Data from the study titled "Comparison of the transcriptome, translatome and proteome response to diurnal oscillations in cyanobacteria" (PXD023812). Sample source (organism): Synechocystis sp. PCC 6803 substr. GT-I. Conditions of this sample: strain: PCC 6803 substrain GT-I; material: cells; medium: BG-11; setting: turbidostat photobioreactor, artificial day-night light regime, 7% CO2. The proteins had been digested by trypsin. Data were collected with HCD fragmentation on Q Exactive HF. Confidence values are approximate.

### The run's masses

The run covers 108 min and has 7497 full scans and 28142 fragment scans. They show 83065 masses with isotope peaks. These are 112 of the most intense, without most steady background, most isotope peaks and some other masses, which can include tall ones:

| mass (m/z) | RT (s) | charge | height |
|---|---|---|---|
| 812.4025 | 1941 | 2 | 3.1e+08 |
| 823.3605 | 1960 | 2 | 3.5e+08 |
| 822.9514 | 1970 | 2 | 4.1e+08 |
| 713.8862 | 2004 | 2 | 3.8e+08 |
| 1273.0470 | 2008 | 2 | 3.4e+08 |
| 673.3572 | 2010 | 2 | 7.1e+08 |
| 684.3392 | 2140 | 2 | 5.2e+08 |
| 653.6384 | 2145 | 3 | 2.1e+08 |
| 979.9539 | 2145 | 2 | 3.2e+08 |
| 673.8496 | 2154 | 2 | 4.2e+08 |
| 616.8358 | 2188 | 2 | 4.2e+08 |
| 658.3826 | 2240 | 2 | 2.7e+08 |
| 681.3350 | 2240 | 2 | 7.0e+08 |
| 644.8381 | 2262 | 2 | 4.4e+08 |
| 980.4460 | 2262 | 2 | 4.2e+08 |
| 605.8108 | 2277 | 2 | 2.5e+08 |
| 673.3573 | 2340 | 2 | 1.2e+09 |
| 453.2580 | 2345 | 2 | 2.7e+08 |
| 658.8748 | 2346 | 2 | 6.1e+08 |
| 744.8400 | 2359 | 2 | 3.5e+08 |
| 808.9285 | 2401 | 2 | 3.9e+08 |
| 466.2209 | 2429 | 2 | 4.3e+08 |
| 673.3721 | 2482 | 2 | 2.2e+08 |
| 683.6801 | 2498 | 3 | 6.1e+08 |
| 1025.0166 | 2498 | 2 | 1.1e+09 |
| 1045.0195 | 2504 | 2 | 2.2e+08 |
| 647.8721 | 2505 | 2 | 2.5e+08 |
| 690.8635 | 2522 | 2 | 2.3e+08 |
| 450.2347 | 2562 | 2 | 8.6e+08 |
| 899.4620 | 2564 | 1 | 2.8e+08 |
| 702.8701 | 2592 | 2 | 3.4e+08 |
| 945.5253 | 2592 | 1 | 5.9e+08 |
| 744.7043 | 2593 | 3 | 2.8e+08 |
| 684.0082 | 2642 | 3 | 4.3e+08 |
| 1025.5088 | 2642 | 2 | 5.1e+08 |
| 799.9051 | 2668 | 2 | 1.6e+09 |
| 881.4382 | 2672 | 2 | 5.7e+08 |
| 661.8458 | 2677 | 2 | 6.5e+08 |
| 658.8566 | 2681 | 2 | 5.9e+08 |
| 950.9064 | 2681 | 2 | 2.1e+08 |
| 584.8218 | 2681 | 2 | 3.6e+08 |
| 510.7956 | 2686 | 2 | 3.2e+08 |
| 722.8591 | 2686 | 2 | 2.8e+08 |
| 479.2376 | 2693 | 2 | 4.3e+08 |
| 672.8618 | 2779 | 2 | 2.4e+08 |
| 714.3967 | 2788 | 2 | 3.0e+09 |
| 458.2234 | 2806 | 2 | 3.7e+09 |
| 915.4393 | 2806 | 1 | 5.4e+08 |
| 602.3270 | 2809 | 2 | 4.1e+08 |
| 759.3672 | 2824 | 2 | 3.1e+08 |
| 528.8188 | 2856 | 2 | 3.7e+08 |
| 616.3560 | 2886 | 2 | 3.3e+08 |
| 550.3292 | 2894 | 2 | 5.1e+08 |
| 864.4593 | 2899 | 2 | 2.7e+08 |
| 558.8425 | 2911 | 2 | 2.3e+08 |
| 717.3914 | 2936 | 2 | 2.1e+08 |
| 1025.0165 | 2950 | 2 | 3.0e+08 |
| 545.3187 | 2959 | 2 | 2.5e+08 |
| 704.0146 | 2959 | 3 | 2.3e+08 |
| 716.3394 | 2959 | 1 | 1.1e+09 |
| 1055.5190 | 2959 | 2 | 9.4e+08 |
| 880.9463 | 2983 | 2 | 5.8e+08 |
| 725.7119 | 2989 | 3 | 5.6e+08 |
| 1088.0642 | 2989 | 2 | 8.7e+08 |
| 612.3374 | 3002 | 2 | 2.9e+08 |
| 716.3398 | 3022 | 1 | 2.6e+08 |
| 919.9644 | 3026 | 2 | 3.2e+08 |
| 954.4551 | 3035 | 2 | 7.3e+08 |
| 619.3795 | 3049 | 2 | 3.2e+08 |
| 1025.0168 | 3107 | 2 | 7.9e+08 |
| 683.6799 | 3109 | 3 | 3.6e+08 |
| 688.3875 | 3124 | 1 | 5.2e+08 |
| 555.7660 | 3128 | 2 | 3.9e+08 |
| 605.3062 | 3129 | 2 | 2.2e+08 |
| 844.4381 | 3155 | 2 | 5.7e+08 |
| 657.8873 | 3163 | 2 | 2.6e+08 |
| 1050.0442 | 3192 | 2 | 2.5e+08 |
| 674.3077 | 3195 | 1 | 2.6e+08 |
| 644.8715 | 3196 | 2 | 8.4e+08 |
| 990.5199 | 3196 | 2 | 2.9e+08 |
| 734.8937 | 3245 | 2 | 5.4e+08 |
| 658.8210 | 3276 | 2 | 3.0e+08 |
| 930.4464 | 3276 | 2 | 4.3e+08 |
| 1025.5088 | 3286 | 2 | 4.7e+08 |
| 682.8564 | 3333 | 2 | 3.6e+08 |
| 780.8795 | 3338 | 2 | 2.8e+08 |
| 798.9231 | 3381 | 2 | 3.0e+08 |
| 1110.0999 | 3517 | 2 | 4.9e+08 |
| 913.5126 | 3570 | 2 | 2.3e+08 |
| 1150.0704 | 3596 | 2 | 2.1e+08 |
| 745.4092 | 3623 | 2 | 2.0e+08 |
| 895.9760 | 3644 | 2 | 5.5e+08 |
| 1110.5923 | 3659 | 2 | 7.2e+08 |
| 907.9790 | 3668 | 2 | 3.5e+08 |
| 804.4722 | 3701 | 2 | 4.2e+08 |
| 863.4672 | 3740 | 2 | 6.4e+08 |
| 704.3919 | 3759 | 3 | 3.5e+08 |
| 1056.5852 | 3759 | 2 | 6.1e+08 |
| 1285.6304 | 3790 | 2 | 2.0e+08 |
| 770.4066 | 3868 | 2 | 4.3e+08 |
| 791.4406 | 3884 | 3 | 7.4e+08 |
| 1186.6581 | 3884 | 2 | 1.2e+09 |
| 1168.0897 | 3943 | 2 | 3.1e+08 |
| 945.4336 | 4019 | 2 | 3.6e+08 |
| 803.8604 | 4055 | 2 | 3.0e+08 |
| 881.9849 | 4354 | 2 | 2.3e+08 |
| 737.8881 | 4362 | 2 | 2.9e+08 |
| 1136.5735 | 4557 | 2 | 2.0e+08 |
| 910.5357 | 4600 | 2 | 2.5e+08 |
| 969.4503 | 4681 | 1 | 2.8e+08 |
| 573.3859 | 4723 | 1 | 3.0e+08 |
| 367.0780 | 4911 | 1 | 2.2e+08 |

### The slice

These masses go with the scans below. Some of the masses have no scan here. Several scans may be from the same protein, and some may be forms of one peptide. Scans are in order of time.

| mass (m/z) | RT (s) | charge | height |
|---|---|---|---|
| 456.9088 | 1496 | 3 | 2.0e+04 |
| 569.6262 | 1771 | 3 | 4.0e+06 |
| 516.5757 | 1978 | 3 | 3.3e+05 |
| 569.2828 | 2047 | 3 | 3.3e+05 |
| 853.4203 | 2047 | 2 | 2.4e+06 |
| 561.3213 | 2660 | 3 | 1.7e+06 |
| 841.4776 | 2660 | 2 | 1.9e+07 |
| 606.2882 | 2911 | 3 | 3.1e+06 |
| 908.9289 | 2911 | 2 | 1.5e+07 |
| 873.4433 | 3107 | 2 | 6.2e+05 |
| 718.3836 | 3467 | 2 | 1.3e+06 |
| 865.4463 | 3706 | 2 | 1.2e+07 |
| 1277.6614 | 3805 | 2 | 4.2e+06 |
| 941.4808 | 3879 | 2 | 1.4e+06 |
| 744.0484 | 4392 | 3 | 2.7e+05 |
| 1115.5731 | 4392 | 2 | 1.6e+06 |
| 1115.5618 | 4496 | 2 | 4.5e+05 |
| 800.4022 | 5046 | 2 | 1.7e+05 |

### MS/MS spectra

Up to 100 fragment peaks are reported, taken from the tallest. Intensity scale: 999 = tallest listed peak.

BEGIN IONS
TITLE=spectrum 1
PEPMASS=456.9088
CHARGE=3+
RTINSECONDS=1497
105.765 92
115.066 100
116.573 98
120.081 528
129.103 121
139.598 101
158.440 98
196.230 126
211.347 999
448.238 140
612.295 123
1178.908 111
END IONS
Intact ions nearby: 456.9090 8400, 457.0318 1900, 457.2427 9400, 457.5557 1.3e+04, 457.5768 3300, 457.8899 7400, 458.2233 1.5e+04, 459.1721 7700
Peptide candidates:
1. NIIHGSDAIETAK (confidence 60%)
2. none of these (confidence 40%)
Fragment ions: 448.24 -> y4, 129.10 -> y1-18

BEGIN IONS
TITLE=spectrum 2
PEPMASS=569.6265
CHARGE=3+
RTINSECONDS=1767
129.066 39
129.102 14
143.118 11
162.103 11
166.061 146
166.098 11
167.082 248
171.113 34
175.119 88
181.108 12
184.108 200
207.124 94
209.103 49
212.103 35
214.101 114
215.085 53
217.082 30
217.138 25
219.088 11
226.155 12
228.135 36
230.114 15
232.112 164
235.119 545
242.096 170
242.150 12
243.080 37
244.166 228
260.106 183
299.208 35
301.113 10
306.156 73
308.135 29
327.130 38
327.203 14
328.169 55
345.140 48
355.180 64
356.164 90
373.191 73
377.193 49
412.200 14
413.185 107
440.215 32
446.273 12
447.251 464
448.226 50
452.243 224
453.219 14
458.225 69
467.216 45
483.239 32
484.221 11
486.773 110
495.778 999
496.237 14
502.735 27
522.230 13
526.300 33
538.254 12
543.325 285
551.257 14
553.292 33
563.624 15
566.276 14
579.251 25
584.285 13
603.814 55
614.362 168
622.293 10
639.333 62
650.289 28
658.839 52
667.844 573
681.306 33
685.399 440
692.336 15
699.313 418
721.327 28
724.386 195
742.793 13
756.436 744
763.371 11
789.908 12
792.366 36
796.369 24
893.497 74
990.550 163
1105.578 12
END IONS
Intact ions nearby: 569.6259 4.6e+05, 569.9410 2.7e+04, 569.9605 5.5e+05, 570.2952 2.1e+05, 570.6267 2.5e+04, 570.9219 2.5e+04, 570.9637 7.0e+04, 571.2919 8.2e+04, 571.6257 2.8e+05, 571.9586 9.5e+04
Peptide candidates:
1. QMIGATDPHAAAPGTIR (confidence 99%)
Fragment ions: 175.12 -> y1, 446.27 -> y4, 543.33 -> y5, 614.36 -> y6, 685.40 -> y7, 756.44 -> y8, 893.50 -> y9, 447.25 -> y9^2, 990.55 -> y10, 495.78 -> y10^2, 1105.58 -> y11, 553.29 -> y11^2, 603.81 -> y12^2, 639.33 -> y13^2, 667.84 -> y14^2, 724.39 -> y15^2, 789.91 -> y16^2, 260.11 -> b2, 373.19 -> b3, 526.30 -> y5-17, 486.77 -> y10-18^2, 658.84 -> y14-18^2, 242.10 -> b2-18, 243.08 -> b2-17, 355.18 -> b3-18, 356.16 -> b3-17, 412.20 -> b4-18, 413.19 -> b4-17, 483.24 -> b5-18, 484.22 -> b5-17, 584.29 -> b6-18, 699.31 -> b7-18, 796.37 -> b8-18, 467.22 -> b9-18^2, 502.74 -> b10-18^2, 538.25 -> b11-18^2, 622.29 -> b13-18^2, 232.11 -> a2, 563.62 -> p-18^3, 129.07 -> internal GA, 143.12 -> internal IG-28, 171.11 -> internal IG, 181.11 -> internal HA-28, 207.12 -> internal PH-28, 209.10 -> internal HA, 212.10 -> internal GAT-18, 217.08 -> internal TD, 230.11 -> internal GAT, 235.12 -> internal PH, 242.15 -> internal IGA, 306.16 -> internal PHA, 345.14 -> internal GATD, 377.19 -> internal PHAA

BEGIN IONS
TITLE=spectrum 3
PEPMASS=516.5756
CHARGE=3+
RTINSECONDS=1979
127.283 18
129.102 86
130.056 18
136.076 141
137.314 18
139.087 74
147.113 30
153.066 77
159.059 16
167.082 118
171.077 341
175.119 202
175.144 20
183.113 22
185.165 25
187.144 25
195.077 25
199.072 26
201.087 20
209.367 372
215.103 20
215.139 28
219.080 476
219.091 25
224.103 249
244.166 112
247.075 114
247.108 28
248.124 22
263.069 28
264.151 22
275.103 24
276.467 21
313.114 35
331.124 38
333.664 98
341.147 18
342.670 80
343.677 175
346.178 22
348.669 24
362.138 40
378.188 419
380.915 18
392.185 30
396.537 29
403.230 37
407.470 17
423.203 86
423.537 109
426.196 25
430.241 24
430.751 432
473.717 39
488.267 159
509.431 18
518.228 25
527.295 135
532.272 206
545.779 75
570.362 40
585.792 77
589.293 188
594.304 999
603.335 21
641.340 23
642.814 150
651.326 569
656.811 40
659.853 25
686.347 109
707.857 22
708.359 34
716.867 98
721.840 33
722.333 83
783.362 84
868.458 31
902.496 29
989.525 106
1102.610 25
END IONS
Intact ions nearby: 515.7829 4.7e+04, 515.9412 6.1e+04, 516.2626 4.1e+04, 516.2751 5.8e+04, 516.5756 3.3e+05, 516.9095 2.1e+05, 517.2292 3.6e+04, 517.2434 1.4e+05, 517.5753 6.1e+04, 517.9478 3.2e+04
Peptide candidates:
1. DMNPDDLRVETSR (confidence 99%)
Fragment ions: 175.12 -> y1, 430.75 -> y7^2, 488.27 -> y8^2, 545.78 -> y9^2, 594.30 -> y10^2, 396.54 -> y10^3, 651.33 -> y11^2, 247.08 -> b2, 585.79 -> y10-17^2, 642.81 -> y11-17^2, 219.08 -> a2

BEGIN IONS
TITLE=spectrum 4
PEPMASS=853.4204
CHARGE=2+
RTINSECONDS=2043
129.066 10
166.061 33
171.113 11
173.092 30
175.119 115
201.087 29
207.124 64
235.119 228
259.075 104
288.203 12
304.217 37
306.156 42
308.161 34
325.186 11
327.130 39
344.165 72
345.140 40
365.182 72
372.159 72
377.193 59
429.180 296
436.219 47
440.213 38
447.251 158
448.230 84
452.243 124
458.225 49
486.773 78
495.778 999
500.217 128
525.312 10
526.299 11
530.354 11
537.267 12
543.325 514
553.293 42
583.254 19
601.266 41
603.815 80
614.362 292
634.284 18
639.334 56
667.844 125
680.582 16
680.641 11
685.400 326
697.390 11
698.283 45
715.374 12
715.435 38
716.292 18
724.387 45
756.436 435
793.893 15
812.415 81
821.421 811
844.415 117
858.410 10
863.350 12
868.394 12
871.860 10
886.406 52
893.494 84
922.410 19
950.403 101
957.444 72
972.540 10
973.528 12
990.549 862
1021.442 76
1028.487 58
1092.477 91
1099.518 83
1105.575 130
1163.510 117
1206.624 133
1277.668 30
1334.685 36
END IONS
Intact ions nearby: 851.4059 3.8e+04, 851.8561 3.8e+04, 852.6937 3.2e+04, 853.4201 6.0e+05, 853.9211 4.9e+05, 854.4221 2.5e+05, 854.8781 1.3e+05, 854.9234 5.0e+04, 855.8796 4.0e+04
Compared with scan 2, the neutral mass is about 1.03 Da lighter. Shared peaks include that scan's y10, y10^2, y11, y11^2, y12^2, y13^2, y14^2 and y15^2. Moved by the same mass: that scan's b2 to 259.08, b3 to 372.16.
Peptide candidates:
1. [Gln->pyro-Glu]-QM[Oxidation]IGATDPHAAAPGTIR (confidence 99%)
Fragment ions: 175.12 -> y1, 288.20 -> y2, 543.33 -> y5, 614.36 -> y6, 685.40 -> y7, 756.44 -> y8, 893.49 -> y9, 447.25 -> y9^2, 990.55 -> y10, 495.78 -> y10^2, 1105.58 -> y11, 553.29 -> y11^2, 1206.62 -> y12, 603.82 -> y12^2, 1277.67 -> y13, 639.33 -> y13^2, 1334.69 -> y14, 667.84 -> y14^2, 724.39 -> y15^2, 259.08 -> b2, 372.16 -> b3, 429.18 -> b4, 500.22 -> b5, 601.27 -> b6, 716.29 -> b7, 950.40 -> b9, 1021.44 -> b10, 1092.48 -> b11, 1163.51 -> b12, 525.31 -> y5-18, 526.30 -> y5-17, 972.54 -> y10-18, 973.53 -> y10-17, 486.77 -> y10-18^2, 308.16 -> b3-64, 365.18 -> b4-64, 436.22 -> b5-64, 537.27 -> b6-64, 583.25 -> b6-18, 698.28 -> b7-18, 886.41 -> b9-64, 957.44 -> b10-64, 1028.49 -> b11-64, 1099.52 -> b12-64, 344.17 -> a3, 922.41 -> a9, 821.42 -> p-64^2, 844.42 -> p-18^2, 129.07 -> internal GA, 171.11 -> internal IG, 173.09 -> internal AT, 207.12 -> internal PH-28, 235.12 -> internal PH, 306.16 -> internal PHA, 345.14 -> internal GATD, 377.19 -> internal PHAA, 448.23 -> internal PHAAA

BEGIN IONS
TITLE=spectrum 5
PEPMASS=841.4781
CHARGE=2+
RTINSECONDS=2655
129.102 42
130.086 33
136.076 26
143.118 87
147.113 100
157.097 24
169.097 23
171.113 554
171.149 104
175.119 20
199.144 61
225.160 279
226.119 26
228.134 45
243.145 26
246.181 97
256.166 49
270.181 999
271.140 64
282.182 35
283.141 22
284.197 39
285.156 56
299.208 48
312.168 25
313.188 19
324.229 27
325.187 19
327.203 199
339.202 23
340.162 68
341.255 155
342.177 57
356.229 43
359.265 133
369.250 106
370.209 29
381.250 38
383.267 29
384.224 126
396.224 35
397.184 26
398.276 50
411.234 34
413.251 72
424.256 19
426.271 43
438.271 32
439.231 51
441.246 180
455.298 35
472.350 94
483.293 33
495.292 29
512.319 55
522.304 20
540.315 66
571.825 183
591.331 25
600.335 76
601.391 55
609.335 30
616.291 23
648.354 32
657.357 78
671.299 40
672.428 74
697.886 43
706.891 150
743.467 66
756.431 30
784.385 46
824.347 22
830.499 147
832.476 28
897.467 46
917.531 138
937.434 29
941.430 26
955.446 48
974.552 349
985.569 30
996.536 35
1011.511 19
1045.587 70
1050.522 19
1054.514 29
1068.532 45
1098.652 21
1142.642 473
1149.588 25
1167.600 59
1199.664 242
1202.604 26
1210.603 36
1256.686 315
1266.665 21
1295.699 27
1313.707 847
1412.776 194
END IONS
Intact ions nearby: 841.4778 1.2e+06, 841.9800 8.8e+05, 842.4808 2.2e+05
Peptide candidates:
1. VAVVGGGPAGSSAAEILVK (confidence 99%)
Fragment ions: 147.11 -> y1, 246.18 -> y2, 359.27 -> y3, 472.35 -> y4, 601.39 -> y5, 672.43 -> y6, 743.47 -> y7, 830.50 -> y8, 917.53 -> y9, 974.55 -> y10, 1045.59 -> y11, 1142.64 -> y12, 571.83 -> y12^2, 1199.66 -> y13, 600.34 -> y13^2, 1256.69 -> y14, 1313.71 -> y15, 657.36 -> y15^2, 1412.78 -> y16, 706.89 -> y16^2, 756.43 -> y17^2, 171.11 -> b2, 270.18 -> b3, 369.25 -> b4, 426.27 -> b5, 483.29 -> b6, 540.32 -> b7, 1210.60 -> b15, 129.10 -> y1-18, 130.09 -> y1-17, 341.26 -> y3-18, 591.33 -> y13-18^2, 1295.70 -> y15-18, 648.35 -> y15-18^2, 697.89 -> y16-18^2, 522.30 -> b7-18, 143.12 -> a2, 398.28 -> a5, 455.30 -> a6, 512.32 -> a7, 832.48 -> p-18^2, 157.10 -> internal VG, 169.10 -> internal PA, 171.15 -> internal VV-28, 199.14 -> internal VV, 226.12 -> internal GPA, 256.17 -> internal VVG, 271.14 -> internal VGGG, 283.14 -> internal GGPA, 313.19 -> internal VVGG, 327.20 -> internal AVVG

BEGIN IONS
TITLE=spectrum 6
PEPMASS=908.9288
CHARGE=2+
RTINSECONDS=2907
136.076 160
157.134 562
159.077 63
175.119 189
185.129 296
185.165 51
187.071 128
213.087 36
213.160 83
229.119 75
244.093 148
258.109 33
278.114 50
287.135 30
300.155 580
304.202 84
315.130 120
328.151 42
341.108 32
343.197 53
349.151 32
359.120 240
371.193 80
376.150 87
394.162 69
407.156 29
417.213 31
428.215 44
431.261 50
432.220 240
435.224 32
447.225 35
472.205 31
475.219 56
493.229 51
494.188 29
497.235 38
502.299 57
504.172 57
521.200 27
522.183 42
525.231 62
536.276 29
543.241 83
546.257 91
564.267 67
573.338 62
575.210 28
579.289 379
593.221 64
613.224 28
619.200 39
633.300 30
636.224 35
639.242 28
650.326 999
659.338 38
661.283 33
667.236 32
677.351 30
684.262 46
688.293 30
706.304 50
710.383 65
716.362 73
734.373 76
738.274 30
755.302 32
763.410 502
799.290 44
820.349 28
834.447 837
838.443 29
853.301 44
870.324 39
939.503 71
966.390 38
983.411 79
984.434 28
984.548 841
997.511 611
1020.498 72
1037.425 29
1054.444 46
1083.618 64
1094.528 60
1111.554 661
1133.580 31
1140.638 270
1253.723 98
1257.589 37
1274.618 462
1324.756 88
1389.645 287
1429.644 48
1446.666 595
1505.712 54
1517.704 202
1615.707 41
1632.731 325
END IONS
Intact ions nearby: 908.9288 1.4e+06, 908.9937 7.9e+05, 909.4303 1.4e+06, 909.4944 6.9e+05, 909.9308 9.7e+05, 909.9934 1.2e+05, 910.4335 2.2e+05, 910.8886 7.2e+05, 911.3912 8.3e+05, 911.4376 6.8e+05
Peptide candidates:
1. AIDAGDYNYAIAFQER (confidence 99%)
Fragment ions: 175.12 -> y1, 432.22 -> y3, 579.29 -> y4, 650.33 -> y5, 763.41 -> y6, 834.45 -> y7, 997.51 -> y8, 1111.55 -> y9, 1274.62 -> y10, 1389.65 -> y11, 1446.67 -> y12, 1517.70 -> y13, 1632.73 -> y14, 185.13 -> b2, 300.16 -> b3, 371.19 -> b4, 428.22 -> b5, 543.24 -> b6, 706.30 -> b7, 820.35 -> b8, 983.41 -> b9, 1054.44 -> b10, 287.14 -> y2-17, 633.30 -> y5-17, 1094.53 -> y9-17, 1257.59 -> y10-17, 1429.64 -> y12-17, 1615.71 -> y14-17, 525.23 -> b6-18, 688.29 -> b7-18, 966.39 -> b9-17, 1037.43 -> b10-17, 157.13 -> a2, 343.20 -> a4, 159.08 -> internal DA-28, 187.07 -> internal DA, 229.12 -> internal ID, 244.09 -> internal DAG, 258.11 -> internal QE, 278.11 -> internal YN, 349.15 -> internal NYA, 359.12 -> internal DAGD, 407.16 -> internal AGDY, 136.08 -> imm. Y

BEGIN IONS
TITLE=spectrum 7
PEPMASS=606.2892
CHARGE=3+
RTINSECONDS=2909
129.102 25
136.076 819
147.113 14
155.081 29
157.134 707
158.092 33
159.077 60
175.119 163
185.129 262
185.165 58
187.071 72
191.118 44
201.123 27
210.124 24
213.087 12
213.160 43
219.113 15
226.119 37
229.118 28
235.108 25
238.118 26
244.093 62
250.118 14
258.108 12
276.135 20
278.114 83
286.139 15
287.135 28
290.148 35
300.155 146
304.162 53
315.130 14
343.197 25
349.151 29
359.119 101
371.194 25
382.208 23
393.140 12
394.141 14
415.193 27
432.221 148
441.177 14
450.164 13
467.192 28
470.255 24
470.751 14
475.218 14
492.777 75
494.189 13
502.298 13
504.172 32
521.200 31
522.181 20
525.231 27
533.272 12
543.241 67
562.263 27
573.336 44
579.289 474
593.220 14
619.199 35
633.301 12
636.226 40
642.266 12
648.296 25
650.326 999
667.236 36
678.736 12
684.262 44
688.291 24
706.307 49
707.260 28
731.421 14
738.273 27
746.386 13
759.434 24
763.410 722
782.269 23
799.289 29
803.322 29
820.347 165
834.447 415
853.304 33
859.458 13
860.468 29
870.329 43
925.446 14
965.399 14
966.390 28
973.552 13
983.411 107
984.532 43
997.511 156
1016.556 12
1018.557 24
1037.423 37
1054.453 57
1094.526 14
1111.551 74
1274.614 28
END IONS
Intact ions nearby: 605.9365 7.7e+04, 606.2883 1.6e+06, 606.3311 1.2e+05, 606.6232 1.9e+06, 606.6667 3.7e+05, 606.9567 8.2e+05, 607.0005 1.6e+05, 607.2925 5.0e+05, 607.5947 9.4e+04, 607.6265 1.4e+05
The same neutral mass as scan 6, in a different charge state and at about the same time. Shared peaks include that scan's y3, y4, y5, y6, y7, y8, y9 and y10.
Peptide candidates:
1. AIDAGDYNYAIAFQER (confidence 99%)
Fragment ions: 175.12 -> y1, 304.16 -> y2, 432.22 -> y3, 579.29 -> y4, 290.15 -> y4^2, 650.33 -> y5, 763.41 -> y6, 382.21 -> y6^2, 834.45 -> y7, 997.51 -> y8, 1111.55 -> y9, 1274.61 -> y10, 185.13 -> b2, 300.16 -> b3, 371.19 -> b4, 543.24 -> b6, 706.31 -> b7, 820.35 -> b8, 983.41 -> b9, 1054.45 -> b10, 158.09 -> y1-17, 287.14 -> y2-17, 415.19 -> y3-17, 562.26 -> y4-17, 633.30 -> y5-17, 746.39 -> y6-17, 1094.53 -> y9-17, 525.23 -> b6-18, 688.29 -> b7-18, 803.32 -> b8-17, 965.40 -> b9-18, 966.39 -> b9-17, 1037.42 -> b10-17, 157.13 -> a2, 343.20 -> a4, 159.08 -> internal DA-28, 187.07 -> internal DA, 191.12 -> internal AF-28, 201.12 -> internal ID-28, 219.11 -> internal AF, 229.12 -> internal ID, 235.11 -> internal YA, 244.09 -> internal DAG, 250.12 -> internal YN-28, 258.11 -> internal QE, 276.14 -> internal FQ, 278.11 -> internal YN, 349.15 -> internal NYA, 359.12 -> internal DAGD, 393.14 -> internal DYN, 441.18 -> internal YNY, 450.16 -> internal GDYN, 136.08 -> imm. Y

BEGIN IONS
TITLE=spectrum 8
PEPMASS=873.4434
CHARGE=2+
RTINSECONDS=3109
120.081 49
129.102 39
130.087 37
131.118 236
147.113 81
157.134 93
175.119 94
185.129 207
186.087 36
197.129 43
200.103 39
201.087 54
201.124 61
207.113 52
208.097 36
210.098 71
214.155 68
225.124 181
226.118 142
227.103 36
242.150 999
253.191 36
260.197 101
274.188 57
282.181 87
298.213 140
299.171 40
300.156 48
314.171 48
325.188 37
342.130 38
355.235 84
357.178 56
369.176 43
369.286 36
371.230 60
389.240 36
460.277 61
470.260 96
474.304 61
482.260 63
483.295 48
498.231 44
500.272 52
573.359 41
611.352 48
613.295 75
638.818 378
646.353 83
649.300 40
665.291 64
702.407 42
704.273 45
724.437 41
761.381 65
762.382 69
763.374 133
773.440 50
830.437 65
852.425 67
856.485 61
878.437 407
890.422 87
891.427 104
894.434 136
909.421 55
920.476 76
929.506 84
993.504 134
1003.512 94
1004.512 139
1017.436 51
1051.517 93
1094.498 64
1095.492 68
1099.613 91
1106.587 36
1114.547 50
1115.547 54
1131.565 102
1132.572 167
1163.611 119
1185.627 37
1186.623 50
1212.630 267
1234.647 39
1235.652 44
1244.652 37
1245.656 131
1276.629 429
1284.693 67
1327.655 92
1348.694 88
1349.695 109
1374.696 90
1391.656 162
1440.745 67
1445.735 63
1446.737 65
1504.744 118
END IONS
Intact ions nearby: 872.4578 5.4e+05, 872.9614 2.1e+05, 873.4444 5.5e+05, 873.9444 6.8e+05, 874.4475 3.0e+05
Peptide candidates:
1. LQIDPQMM[Oxidation]AELAEIK (confidence 95%)
Fragment ions: 147.11 -> y1, 260.20 -> y2, 389.24 -> y3, 460.28 -> y4, 573.36 -> y5, 702.41 -> y6, 773.44 -> y7, 920.48 -> y8, 1051.52 -> y9, 1276.63 -> y11, 638.82 -> y11^2, 1391.66 -> y12, 1504.74 -> y13, 242.15 -> b2, 355.24 -> b3, 470.26 -> b4, 129.10 -> y1-18, 130.09 -> y1-17, 371.23 -> y3-18, 1212.63 -> y11-64, 1327.66 -> y12-64, 1440.75 -> y13-64, 225.12 -> b2-17, 214.16 -> a2, 314.17 -> internal AEL, 357.18 -> internal QID, 704.27 -> internal PQMM[Oxidation]AE

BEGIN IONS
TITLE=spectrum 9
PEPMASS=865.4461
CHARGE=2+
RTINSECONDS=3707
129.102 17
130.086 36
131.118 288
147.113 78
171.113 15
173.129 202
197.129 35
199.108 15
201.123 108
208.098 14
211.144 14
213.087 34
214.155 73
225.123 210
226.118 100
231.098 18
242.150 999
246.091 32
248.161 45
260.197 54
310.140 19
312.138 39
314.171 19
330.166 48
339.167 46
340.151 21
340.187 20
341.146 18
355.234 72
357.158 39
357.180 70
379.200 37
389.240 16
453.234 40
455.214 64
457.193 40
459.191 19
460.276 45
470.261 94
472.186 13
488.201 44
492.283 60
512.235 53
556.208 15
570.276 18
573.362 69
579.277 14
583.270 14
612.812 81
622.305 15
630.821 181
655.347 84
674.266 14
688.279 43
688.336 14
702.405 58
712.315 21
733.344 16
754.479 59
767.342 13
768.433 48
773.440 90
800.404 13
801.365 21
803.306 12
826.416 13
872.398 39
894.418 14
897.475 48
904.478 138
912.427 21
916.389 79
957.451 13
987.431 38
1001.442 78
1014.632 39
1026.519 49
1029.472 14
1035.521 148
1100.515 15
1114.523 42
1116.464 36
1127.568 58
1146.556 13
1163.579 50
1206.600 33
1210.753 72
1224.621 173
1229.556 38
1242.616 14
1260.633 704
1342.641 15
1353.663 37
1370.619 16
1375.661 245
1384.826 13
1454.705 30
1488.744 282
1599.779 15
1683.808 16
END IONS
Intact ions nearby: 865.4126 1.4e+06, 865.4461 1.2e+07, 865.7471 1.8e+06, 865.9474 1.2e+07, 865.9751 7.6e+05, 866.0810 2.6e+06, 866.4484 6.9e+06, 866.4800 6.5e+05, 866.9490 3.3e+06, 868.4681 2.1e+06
Relative to scan 8, this peptide measures about 15.99 Da lighter. Recurring here: that scan's b4, y1, y2, y3, y4, y5, y6 and y7. Moved by the same mass, divided by the ion's charge: that scan's y8 to 904.48, y9 to 1035.52, y11 to 1260.63, y11^2 to 630.82, y12 to 1375.66.
Peptide candidates:
1. LQIDPQMMAELAEIK (confidence 99%)
Fragment ions: 147.11 -> y1, 260.20 -> y2, 389.24 -> y3, 460.28 -> y4, 573.36 -> y5, 702.41 -> y6, 773.44 -> y7, 904.48 -> y8, 1035.52 -> y9, 1163.58 -> y10, 1260.63 -> y11, 630.82 -> y11^2, 1375.66 -> y12, 688.34 -> y12^2, 1488.74 -> y13, 242.15 -> b2, 355.23 -> b3, 470.26 -> b4, 826.42 -> b7, 957.45 -> b8, 129.10 -> y1-18, 130.09 -> y1-17, 1146.56 -> y10-17, 1242.62 -> y11-18, 622.31 -> y11-17^2, 1599.78 -> y14-17, 225.12 -> b2-17, 453.23 -> b4-17, 214.16 -> a2, 213.09 -> internal DP, 226.12 -> internal PQ, 314.17 -> internal AEL, 341.15 -> internal DPQ, 357.16 -> internal PQM, 357.18 -> internal QID, 472.19 -> internal DPQM, 488.20 -> internal PQMM, 688.28 -> internal PQMMAE
Further peaks fit a co-eluting peptide: SIEAGPLEDPMTEPTEEIYLMTK, charge 3, m/z 865.41; its peaks: 201.12 -> b2, 248.16 -> y2, 330.17 -> b3, 379.20 -> y3, 492.28 -> y4, 655.35 -> y5, 768.43 -> y6, 897.48 -> y7, 912.43 -> b9, 1026.52 -> y8, 1127.57 -> y9, 1224.62 -> y10, 1353.66 -> y11, 1370.62 -> b13, 1454.71 -> y12

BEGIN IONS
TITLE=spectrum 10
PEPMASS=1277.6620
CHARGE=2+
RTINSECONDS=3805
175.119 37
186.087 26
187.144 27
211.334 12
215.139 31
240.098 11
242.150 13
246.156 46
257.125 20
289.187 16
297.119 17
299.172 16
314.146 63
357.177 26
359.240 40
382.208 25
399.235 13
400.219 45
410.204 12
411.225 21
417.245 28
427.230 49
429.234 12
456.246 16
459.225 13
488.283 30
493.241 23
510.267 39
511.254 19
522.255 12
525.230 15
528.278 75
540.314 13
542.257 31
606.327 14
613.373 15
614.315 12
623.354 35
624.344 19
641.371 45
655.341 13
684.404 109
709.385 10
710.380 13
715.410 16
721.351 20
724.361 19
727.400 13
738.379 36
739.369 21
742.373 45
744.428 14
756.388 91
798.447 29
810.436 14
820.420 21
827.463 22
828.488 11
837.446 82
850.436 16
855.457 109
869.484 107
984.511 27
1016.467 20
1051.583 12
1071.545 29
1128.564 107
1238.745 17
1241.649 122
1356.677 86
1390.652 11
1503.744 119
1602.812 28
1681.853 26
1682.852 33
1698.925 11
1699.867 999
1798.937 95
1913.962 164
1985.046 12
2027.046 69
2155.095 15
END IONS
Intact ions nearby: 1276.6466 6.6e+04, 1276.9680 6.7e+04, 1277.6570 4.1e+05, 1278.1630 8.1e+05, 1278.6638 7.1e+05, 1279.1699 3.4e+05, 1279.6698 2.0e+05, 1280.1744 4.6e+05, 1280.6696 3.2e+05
Peptide candidates:
1. TLGQQIDVPVFDLGSDANPVEIAR (confidence 99%)
Fragment ions: 175.12 -> y1, 246.16 -> y2, 359.24 -> y3, 488.28 -> y4, 684.40 -> y6, 798.45 -> y7, 869.48 -> y8, 984.51 -> y9, 1071.55 -> y10, 1128.56 -> y11, 1241.65 -> y12, 1356.68 -> y13, 1503.74 -> y14, 1602.81 -> y15, 1699.87 -> y16, 850.44 -> y16^2, 1798.94 -> y17, 1913.96 -> y18, 2027.05 -> y19, 2155.10 -> y20, 215.14 -> b2, 400.22 -> b4, 528.28 -> b5, 756.39 -> b7, 855.46 -> b8, 1051.58 -> b10, 1681.85 -> y16-18, 1682.85 -> y16-17, 382.21 -> b4-18, 510.27 -> b5-18, 511.25 -> b5-17, 623.35 -> b6-18, 738.38 -> b7-18, 739.37 -> b7-17, 837.45 -> b8-18, 187.14 -> a2, 827.46 -> a8, 186.09 -> internal GQ, 242.15 -> internal QI, 257.13 -> internal QQ, 299.17 -> internal LGQ, 314.15 -> internal GQQ, 357.18 -> internal QID, 411.23 -> internal DVPV, 427.23 -> internal LGQQ, 456.25 -> internal QIDV, 459.23 -> internal PVFD

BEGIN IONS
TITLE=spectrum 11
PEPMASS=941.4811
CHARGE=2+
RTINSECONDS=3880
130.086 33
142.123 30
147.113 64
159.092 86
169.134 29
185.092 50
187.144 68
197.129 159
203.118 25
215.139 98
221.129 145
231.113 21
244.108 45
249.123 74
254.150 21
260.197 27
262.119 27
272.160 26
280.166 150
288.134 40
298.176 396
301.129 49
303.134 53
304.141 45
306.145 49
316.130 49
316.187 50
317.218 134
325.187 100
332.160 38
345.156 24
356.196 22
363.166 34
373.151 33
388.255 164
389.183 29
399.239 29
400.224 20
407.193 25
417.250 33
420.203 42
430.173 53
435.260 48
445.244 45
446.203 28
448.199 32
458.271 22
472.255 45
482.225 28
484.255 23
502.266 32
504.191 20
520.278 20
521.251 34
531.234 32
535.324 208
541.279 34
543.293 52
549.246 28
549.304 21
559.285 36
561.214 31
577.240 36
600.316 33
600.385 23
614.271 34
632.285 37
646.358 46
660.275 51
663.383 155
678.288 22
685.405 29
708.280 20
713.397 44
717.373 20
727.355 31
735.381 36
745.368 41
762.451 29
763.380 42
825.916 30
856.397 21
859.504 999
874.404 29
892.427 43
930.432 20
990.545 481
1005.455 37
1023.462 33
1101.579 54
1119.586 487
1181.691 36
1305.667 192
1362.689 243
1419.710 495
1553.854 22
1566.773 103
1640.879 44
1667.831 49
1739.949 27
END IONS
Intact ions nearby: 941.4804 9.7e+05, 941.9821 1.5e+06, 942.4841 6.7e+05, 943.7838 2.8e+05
Peptide candidates:
1. LTTFGGWEMPVQFAGLK (confidence 99%)
Fragment ions: 147.11 -> y1, 260.20 -> y2, 317.22 -> y3, 388.26 -> y4, 535.32 -> y5, 663.38 -> y6, 762.45 -> y7, 859.50 -> y8, 990.55 -> y9, 1119.59 -> y10, 1305.67 -> y11, 1362.69 -> y12, 1419.71 -> y13, 1566.77 -> y14, 1667.83 -> y15, 215.14 -> b2, 316.19 -> b3, 520.28 -> b5, 763.38 -> b7, 892.43 -> b8, 1023.46 -> b9, 130.09 -> y1-17, 646.36 -> y6-17, 1101.58 -> y10-18, 197.13 -> b2-18, 298.18 -> b3-18, 445.24 -> b4-18, 502.27 -> b5-18, 559.29 -> b6-18, 745.37 -> b7-18, 874.40 -> b8-18, 1005.46 -> b9-18, 187.14 -> a2, 735.38 -> a7, 221.13 -> internal TF-28, 231.11 -> internal TF-18, 244.11 -> internal GW, 249.12 -> internal TF, 262.12 -> internal FGG, 288.13 -> internal WE-28, 301.13 -> internal GGW, 306.15 -> internal TFG, 316.13 -> internal WE, 325.19 -> internal PVQ, 363.17 -> internal TFGG, 373.15 -> internal GWE, 407.19 -> internal TTFG, 430.17 -> internal GGWE, 448.20 -> internal FGGW, 472.26 -> internal PVQF, 504.19 -> internal GWEM, 543.29 -> internal PVQFA, 600.32 -> internal PVQFAG, 159.09 -> imm. W

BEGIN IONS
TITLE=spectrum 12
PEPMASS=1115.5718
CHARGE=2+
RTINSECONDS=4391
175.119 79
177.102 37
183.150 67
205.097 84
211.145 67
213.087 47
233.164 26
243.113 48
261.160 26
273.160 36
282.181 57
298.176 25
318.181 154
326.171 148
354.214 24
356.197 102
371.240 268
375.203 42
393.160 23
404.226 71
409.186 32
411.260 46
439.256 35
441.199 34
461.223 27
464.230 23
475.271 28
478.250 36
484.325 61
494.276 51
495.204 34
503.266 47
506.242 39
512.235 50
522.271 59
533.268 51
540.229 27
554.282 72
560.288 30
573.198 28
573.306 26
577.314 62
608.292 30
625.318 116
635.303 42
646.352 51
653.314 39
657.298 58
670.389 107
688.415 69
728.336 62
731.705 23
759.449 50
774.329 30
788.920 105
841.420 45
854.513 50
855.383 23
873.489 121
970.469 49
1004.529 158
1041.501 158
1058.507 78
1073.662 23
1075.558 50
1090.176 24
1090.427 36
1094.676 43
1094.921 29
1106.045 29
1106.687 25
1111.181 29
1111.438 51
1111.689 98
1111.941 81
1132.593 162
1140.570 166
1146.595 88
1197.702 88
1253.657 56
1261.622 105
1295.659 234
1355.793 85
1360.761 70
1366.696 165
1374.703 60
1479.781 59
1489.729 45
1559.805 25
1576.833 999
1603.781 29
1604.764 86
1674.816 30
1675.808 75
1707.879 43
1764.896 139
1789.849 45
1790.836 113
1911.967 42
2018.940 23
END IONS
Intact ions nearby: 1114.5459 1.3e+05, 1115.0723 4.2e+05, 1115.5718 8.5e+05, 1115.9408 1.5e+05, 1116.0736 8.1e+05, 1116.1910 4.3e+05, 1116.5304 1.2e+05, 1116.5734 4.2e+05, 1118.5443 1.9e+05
Peptide candidates:
1. GFLFGMPLAYQMNAGFIPVR with an M+1 precursor (confidence 99%)
Fragment ions: 175.12 -> y1, 371.24 -> y3, 484.33 -> y4, 688.42 -> y6, 759.45 -> y7, 873.49 -> y8, 1004.53 -> y9, 1132.59 -> y10, 1295.66 -> y11, 1366.70 -> y12, 1479.78 -> y13, 1576.83 -> y14, 788.92 -> y14^2, 1707.88 -> y15, 1764.90 -> y16, 1911.97 -> y17, 205.10 -> b2, 318.18 -> b3, 522.27 -> b5, 653.31 -> b6, 354.21 -> y3-17, 1559.81 -> y14-17, 635.30 -> b6-18, 177.10 -> a2, 494.28 -> a5, 625.32 -> a6, 183.15 -> internal PL-28, 211.15 -> internal PL, 233.16 -> internal FL-28, 261.16 -> internal FL, 282.18 -> internal PLA, 573.31 -> internal PLAYQ

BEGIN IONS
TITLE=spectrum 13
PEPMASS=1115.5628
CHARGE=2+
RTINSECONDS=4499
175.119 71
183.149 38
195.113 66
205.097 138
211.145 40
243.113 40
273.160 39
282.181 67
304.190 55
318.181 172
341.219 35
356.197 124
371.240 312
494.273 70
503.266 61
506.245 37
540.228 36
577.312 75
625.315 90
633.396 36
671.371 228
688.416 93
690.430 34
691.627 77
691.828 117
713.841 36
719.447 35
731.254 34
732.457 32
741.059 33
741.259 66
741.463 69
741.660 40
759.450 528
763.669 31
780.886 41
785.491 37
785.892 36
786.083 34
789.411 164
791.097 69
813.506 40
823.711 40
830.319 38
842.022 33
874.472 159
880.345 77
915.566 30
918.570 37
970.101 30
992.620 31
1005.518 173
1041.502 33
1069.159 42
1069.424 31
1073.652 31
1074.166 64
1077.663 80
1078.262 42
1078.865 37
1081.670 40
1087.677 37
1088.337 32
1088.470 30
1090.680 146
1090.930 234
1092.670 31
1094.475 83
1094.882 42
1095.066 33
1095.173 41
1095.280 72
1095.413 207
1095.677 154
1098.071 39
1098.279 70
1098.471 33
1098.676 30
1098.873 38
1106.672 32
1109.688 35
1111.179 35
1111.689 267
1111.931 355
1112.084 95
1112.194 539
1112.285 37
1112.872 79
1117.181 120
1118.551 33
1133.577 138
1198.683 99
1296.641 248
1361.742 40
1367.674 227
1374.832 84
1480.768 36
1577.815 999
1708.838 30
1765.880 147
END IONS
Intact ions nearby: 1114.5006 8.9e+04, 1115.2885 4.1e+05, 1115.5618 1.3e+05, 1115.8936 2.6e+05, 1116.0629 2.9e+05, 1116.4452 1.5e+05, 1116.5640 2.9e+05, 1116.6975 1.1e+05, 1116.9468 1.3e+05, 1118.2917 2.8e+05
Peptide candidates:
1. GFLFGMPLAYQMN[Deamidated]AGFIPVR (confidence 99%)
Fragment ions: 175.12 -> y1, 371.24 -> y3, 688.42 -> y6, 759.45 -> y7, 874.47 -> y8, 1005.52 -> y9, 1133.58 -> y10, 1296.64 -> y11, 1367.67 -> y12, 1480.77 -> y13, 1577.82 -> y14, 789.41 -> y14^2, 1765.88 -> y16, 205.10 -> b2, 318.18 -> b3, 282.18 -> internal PLA

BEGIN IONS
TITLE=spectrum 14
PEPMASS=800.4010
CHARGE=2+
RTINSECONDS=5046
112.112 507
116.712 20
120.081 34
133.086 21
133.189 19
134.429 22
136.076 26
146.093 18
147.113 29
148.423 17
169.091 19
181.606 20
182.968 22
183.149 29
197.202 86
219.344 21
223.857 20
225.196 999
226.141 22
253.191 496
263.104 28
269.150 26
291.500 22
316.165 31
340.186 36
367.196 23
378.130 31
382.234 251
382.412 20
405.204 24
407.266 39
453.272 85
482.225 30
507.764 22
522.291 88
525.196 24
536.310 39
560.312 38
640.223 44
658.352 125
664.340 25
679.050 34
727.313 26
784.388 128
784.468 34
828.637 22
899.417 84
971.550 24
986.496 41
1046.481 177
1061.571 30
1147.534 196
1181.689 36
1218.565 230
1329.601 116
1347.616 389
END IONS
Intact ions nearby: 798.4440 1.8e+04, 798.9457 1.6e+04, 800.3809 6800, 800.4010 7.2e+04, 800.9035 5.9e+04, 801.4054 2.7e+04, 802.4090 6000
Peptide candidates:
1. [Delta:H(2)C(2)]-ILEATFDFDDFIK (confidence 70%)
2. none of these (confidence 30%)
Fragment ions: 147.11 -> y1, 407.27 -> y3, 522.29 -> y4, 784.39 -> y6, 899.42 -> y7, 1046.48 -> y8, 1147.53 -> y9, 1218.57 -> y10, 1347.62 -> y11, 253.19 -> b2, 382.23 -> b3, 453.27 -> b4, 1329.60 -> y11-18, 536.31 -> b5-18, 112.11 -> a1, 225.20 -> a2, 263.10 -> internal FD, 378.13 -> internal DFD, 525.20 -> internal FDFD, 120.08 -> imm. F

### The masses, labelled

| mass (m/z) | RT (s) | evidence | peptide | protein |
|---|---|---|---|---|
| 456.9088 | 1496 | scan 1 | NIIHGSDAIETAK (uncertain) | ndk, if the peptide is right |
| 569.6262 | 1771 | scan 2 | QMIGATDPHAAAPGTIR | ndk |
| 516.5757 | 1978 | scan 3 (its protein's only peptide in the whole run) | DMNPDDLRVETSR | Slr0765 protein (Q55987) (rests on one peptide) |
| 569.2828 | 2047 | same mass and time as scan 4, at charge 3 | [Gln->pyro-Glu]-QM[Oxidation]IGATDPHAAAPGTIR | ndk |
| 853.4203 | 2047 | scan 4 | [Gln->pyro-Glu]-QM[Oxidation]IGATDPHAAAPGTIR | ndk |
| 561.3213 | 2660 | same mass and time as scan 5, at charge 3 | VAVVGGGPAGSSAAEILVK | chlP |
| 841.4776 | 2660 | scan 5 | VAVVGGGPAGSSAAEILVK | chlP |
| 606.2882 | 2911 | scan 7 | AIDAGDYNYAIAFQER | chlP |
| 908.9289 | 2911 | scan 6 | AIDAGDYNYAIAFQER | chlP |
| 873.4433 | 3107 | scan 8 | LQIDPQMM[Oxidation]AELAEIK | ffh |
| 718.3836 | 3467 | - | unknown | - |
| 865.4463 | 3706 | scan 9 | LQIDPQMMAELAEIK | ffh |
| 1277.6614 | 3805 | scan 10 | TLGQQIDVPVFDLGSDANPVEIAR | ffh |
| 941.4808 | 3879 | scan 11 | LTTFGGWEMPVQFAGLK | gcvT |
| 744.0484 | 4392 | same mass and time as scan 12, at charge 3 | GFLFGMPLAYQMNAGFIPVR with an M+1 precursor | apt |
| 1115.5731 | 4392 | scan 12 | GFLFGMPLAYQMNAGFIPVR with an M+1 precursor | apt |
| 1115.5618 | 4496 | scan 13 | GFLFGMPLAYQMN[Deamidated]AGFIPVR | apt |
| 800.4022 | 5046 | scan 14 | [Delta:H(2)C(2)]-ILEATFDFDDFIK (uncertain) | ffh, if the peptide is right |

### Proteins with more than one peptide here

- Scans 5, 6 and 7: 2 peptides of Geranylgeranyl diphosphate reductase (chlP, Q55087). These scans cover residues 5-23 and 167-182 of its 407 residues.
- Scans 8, 9 and 10: 2 peptides of Signal recognition particle protein (ffh, P74214). These scans cover residues 149-172 and 194-208 of its 482 residues. Scan 14 may belong here too.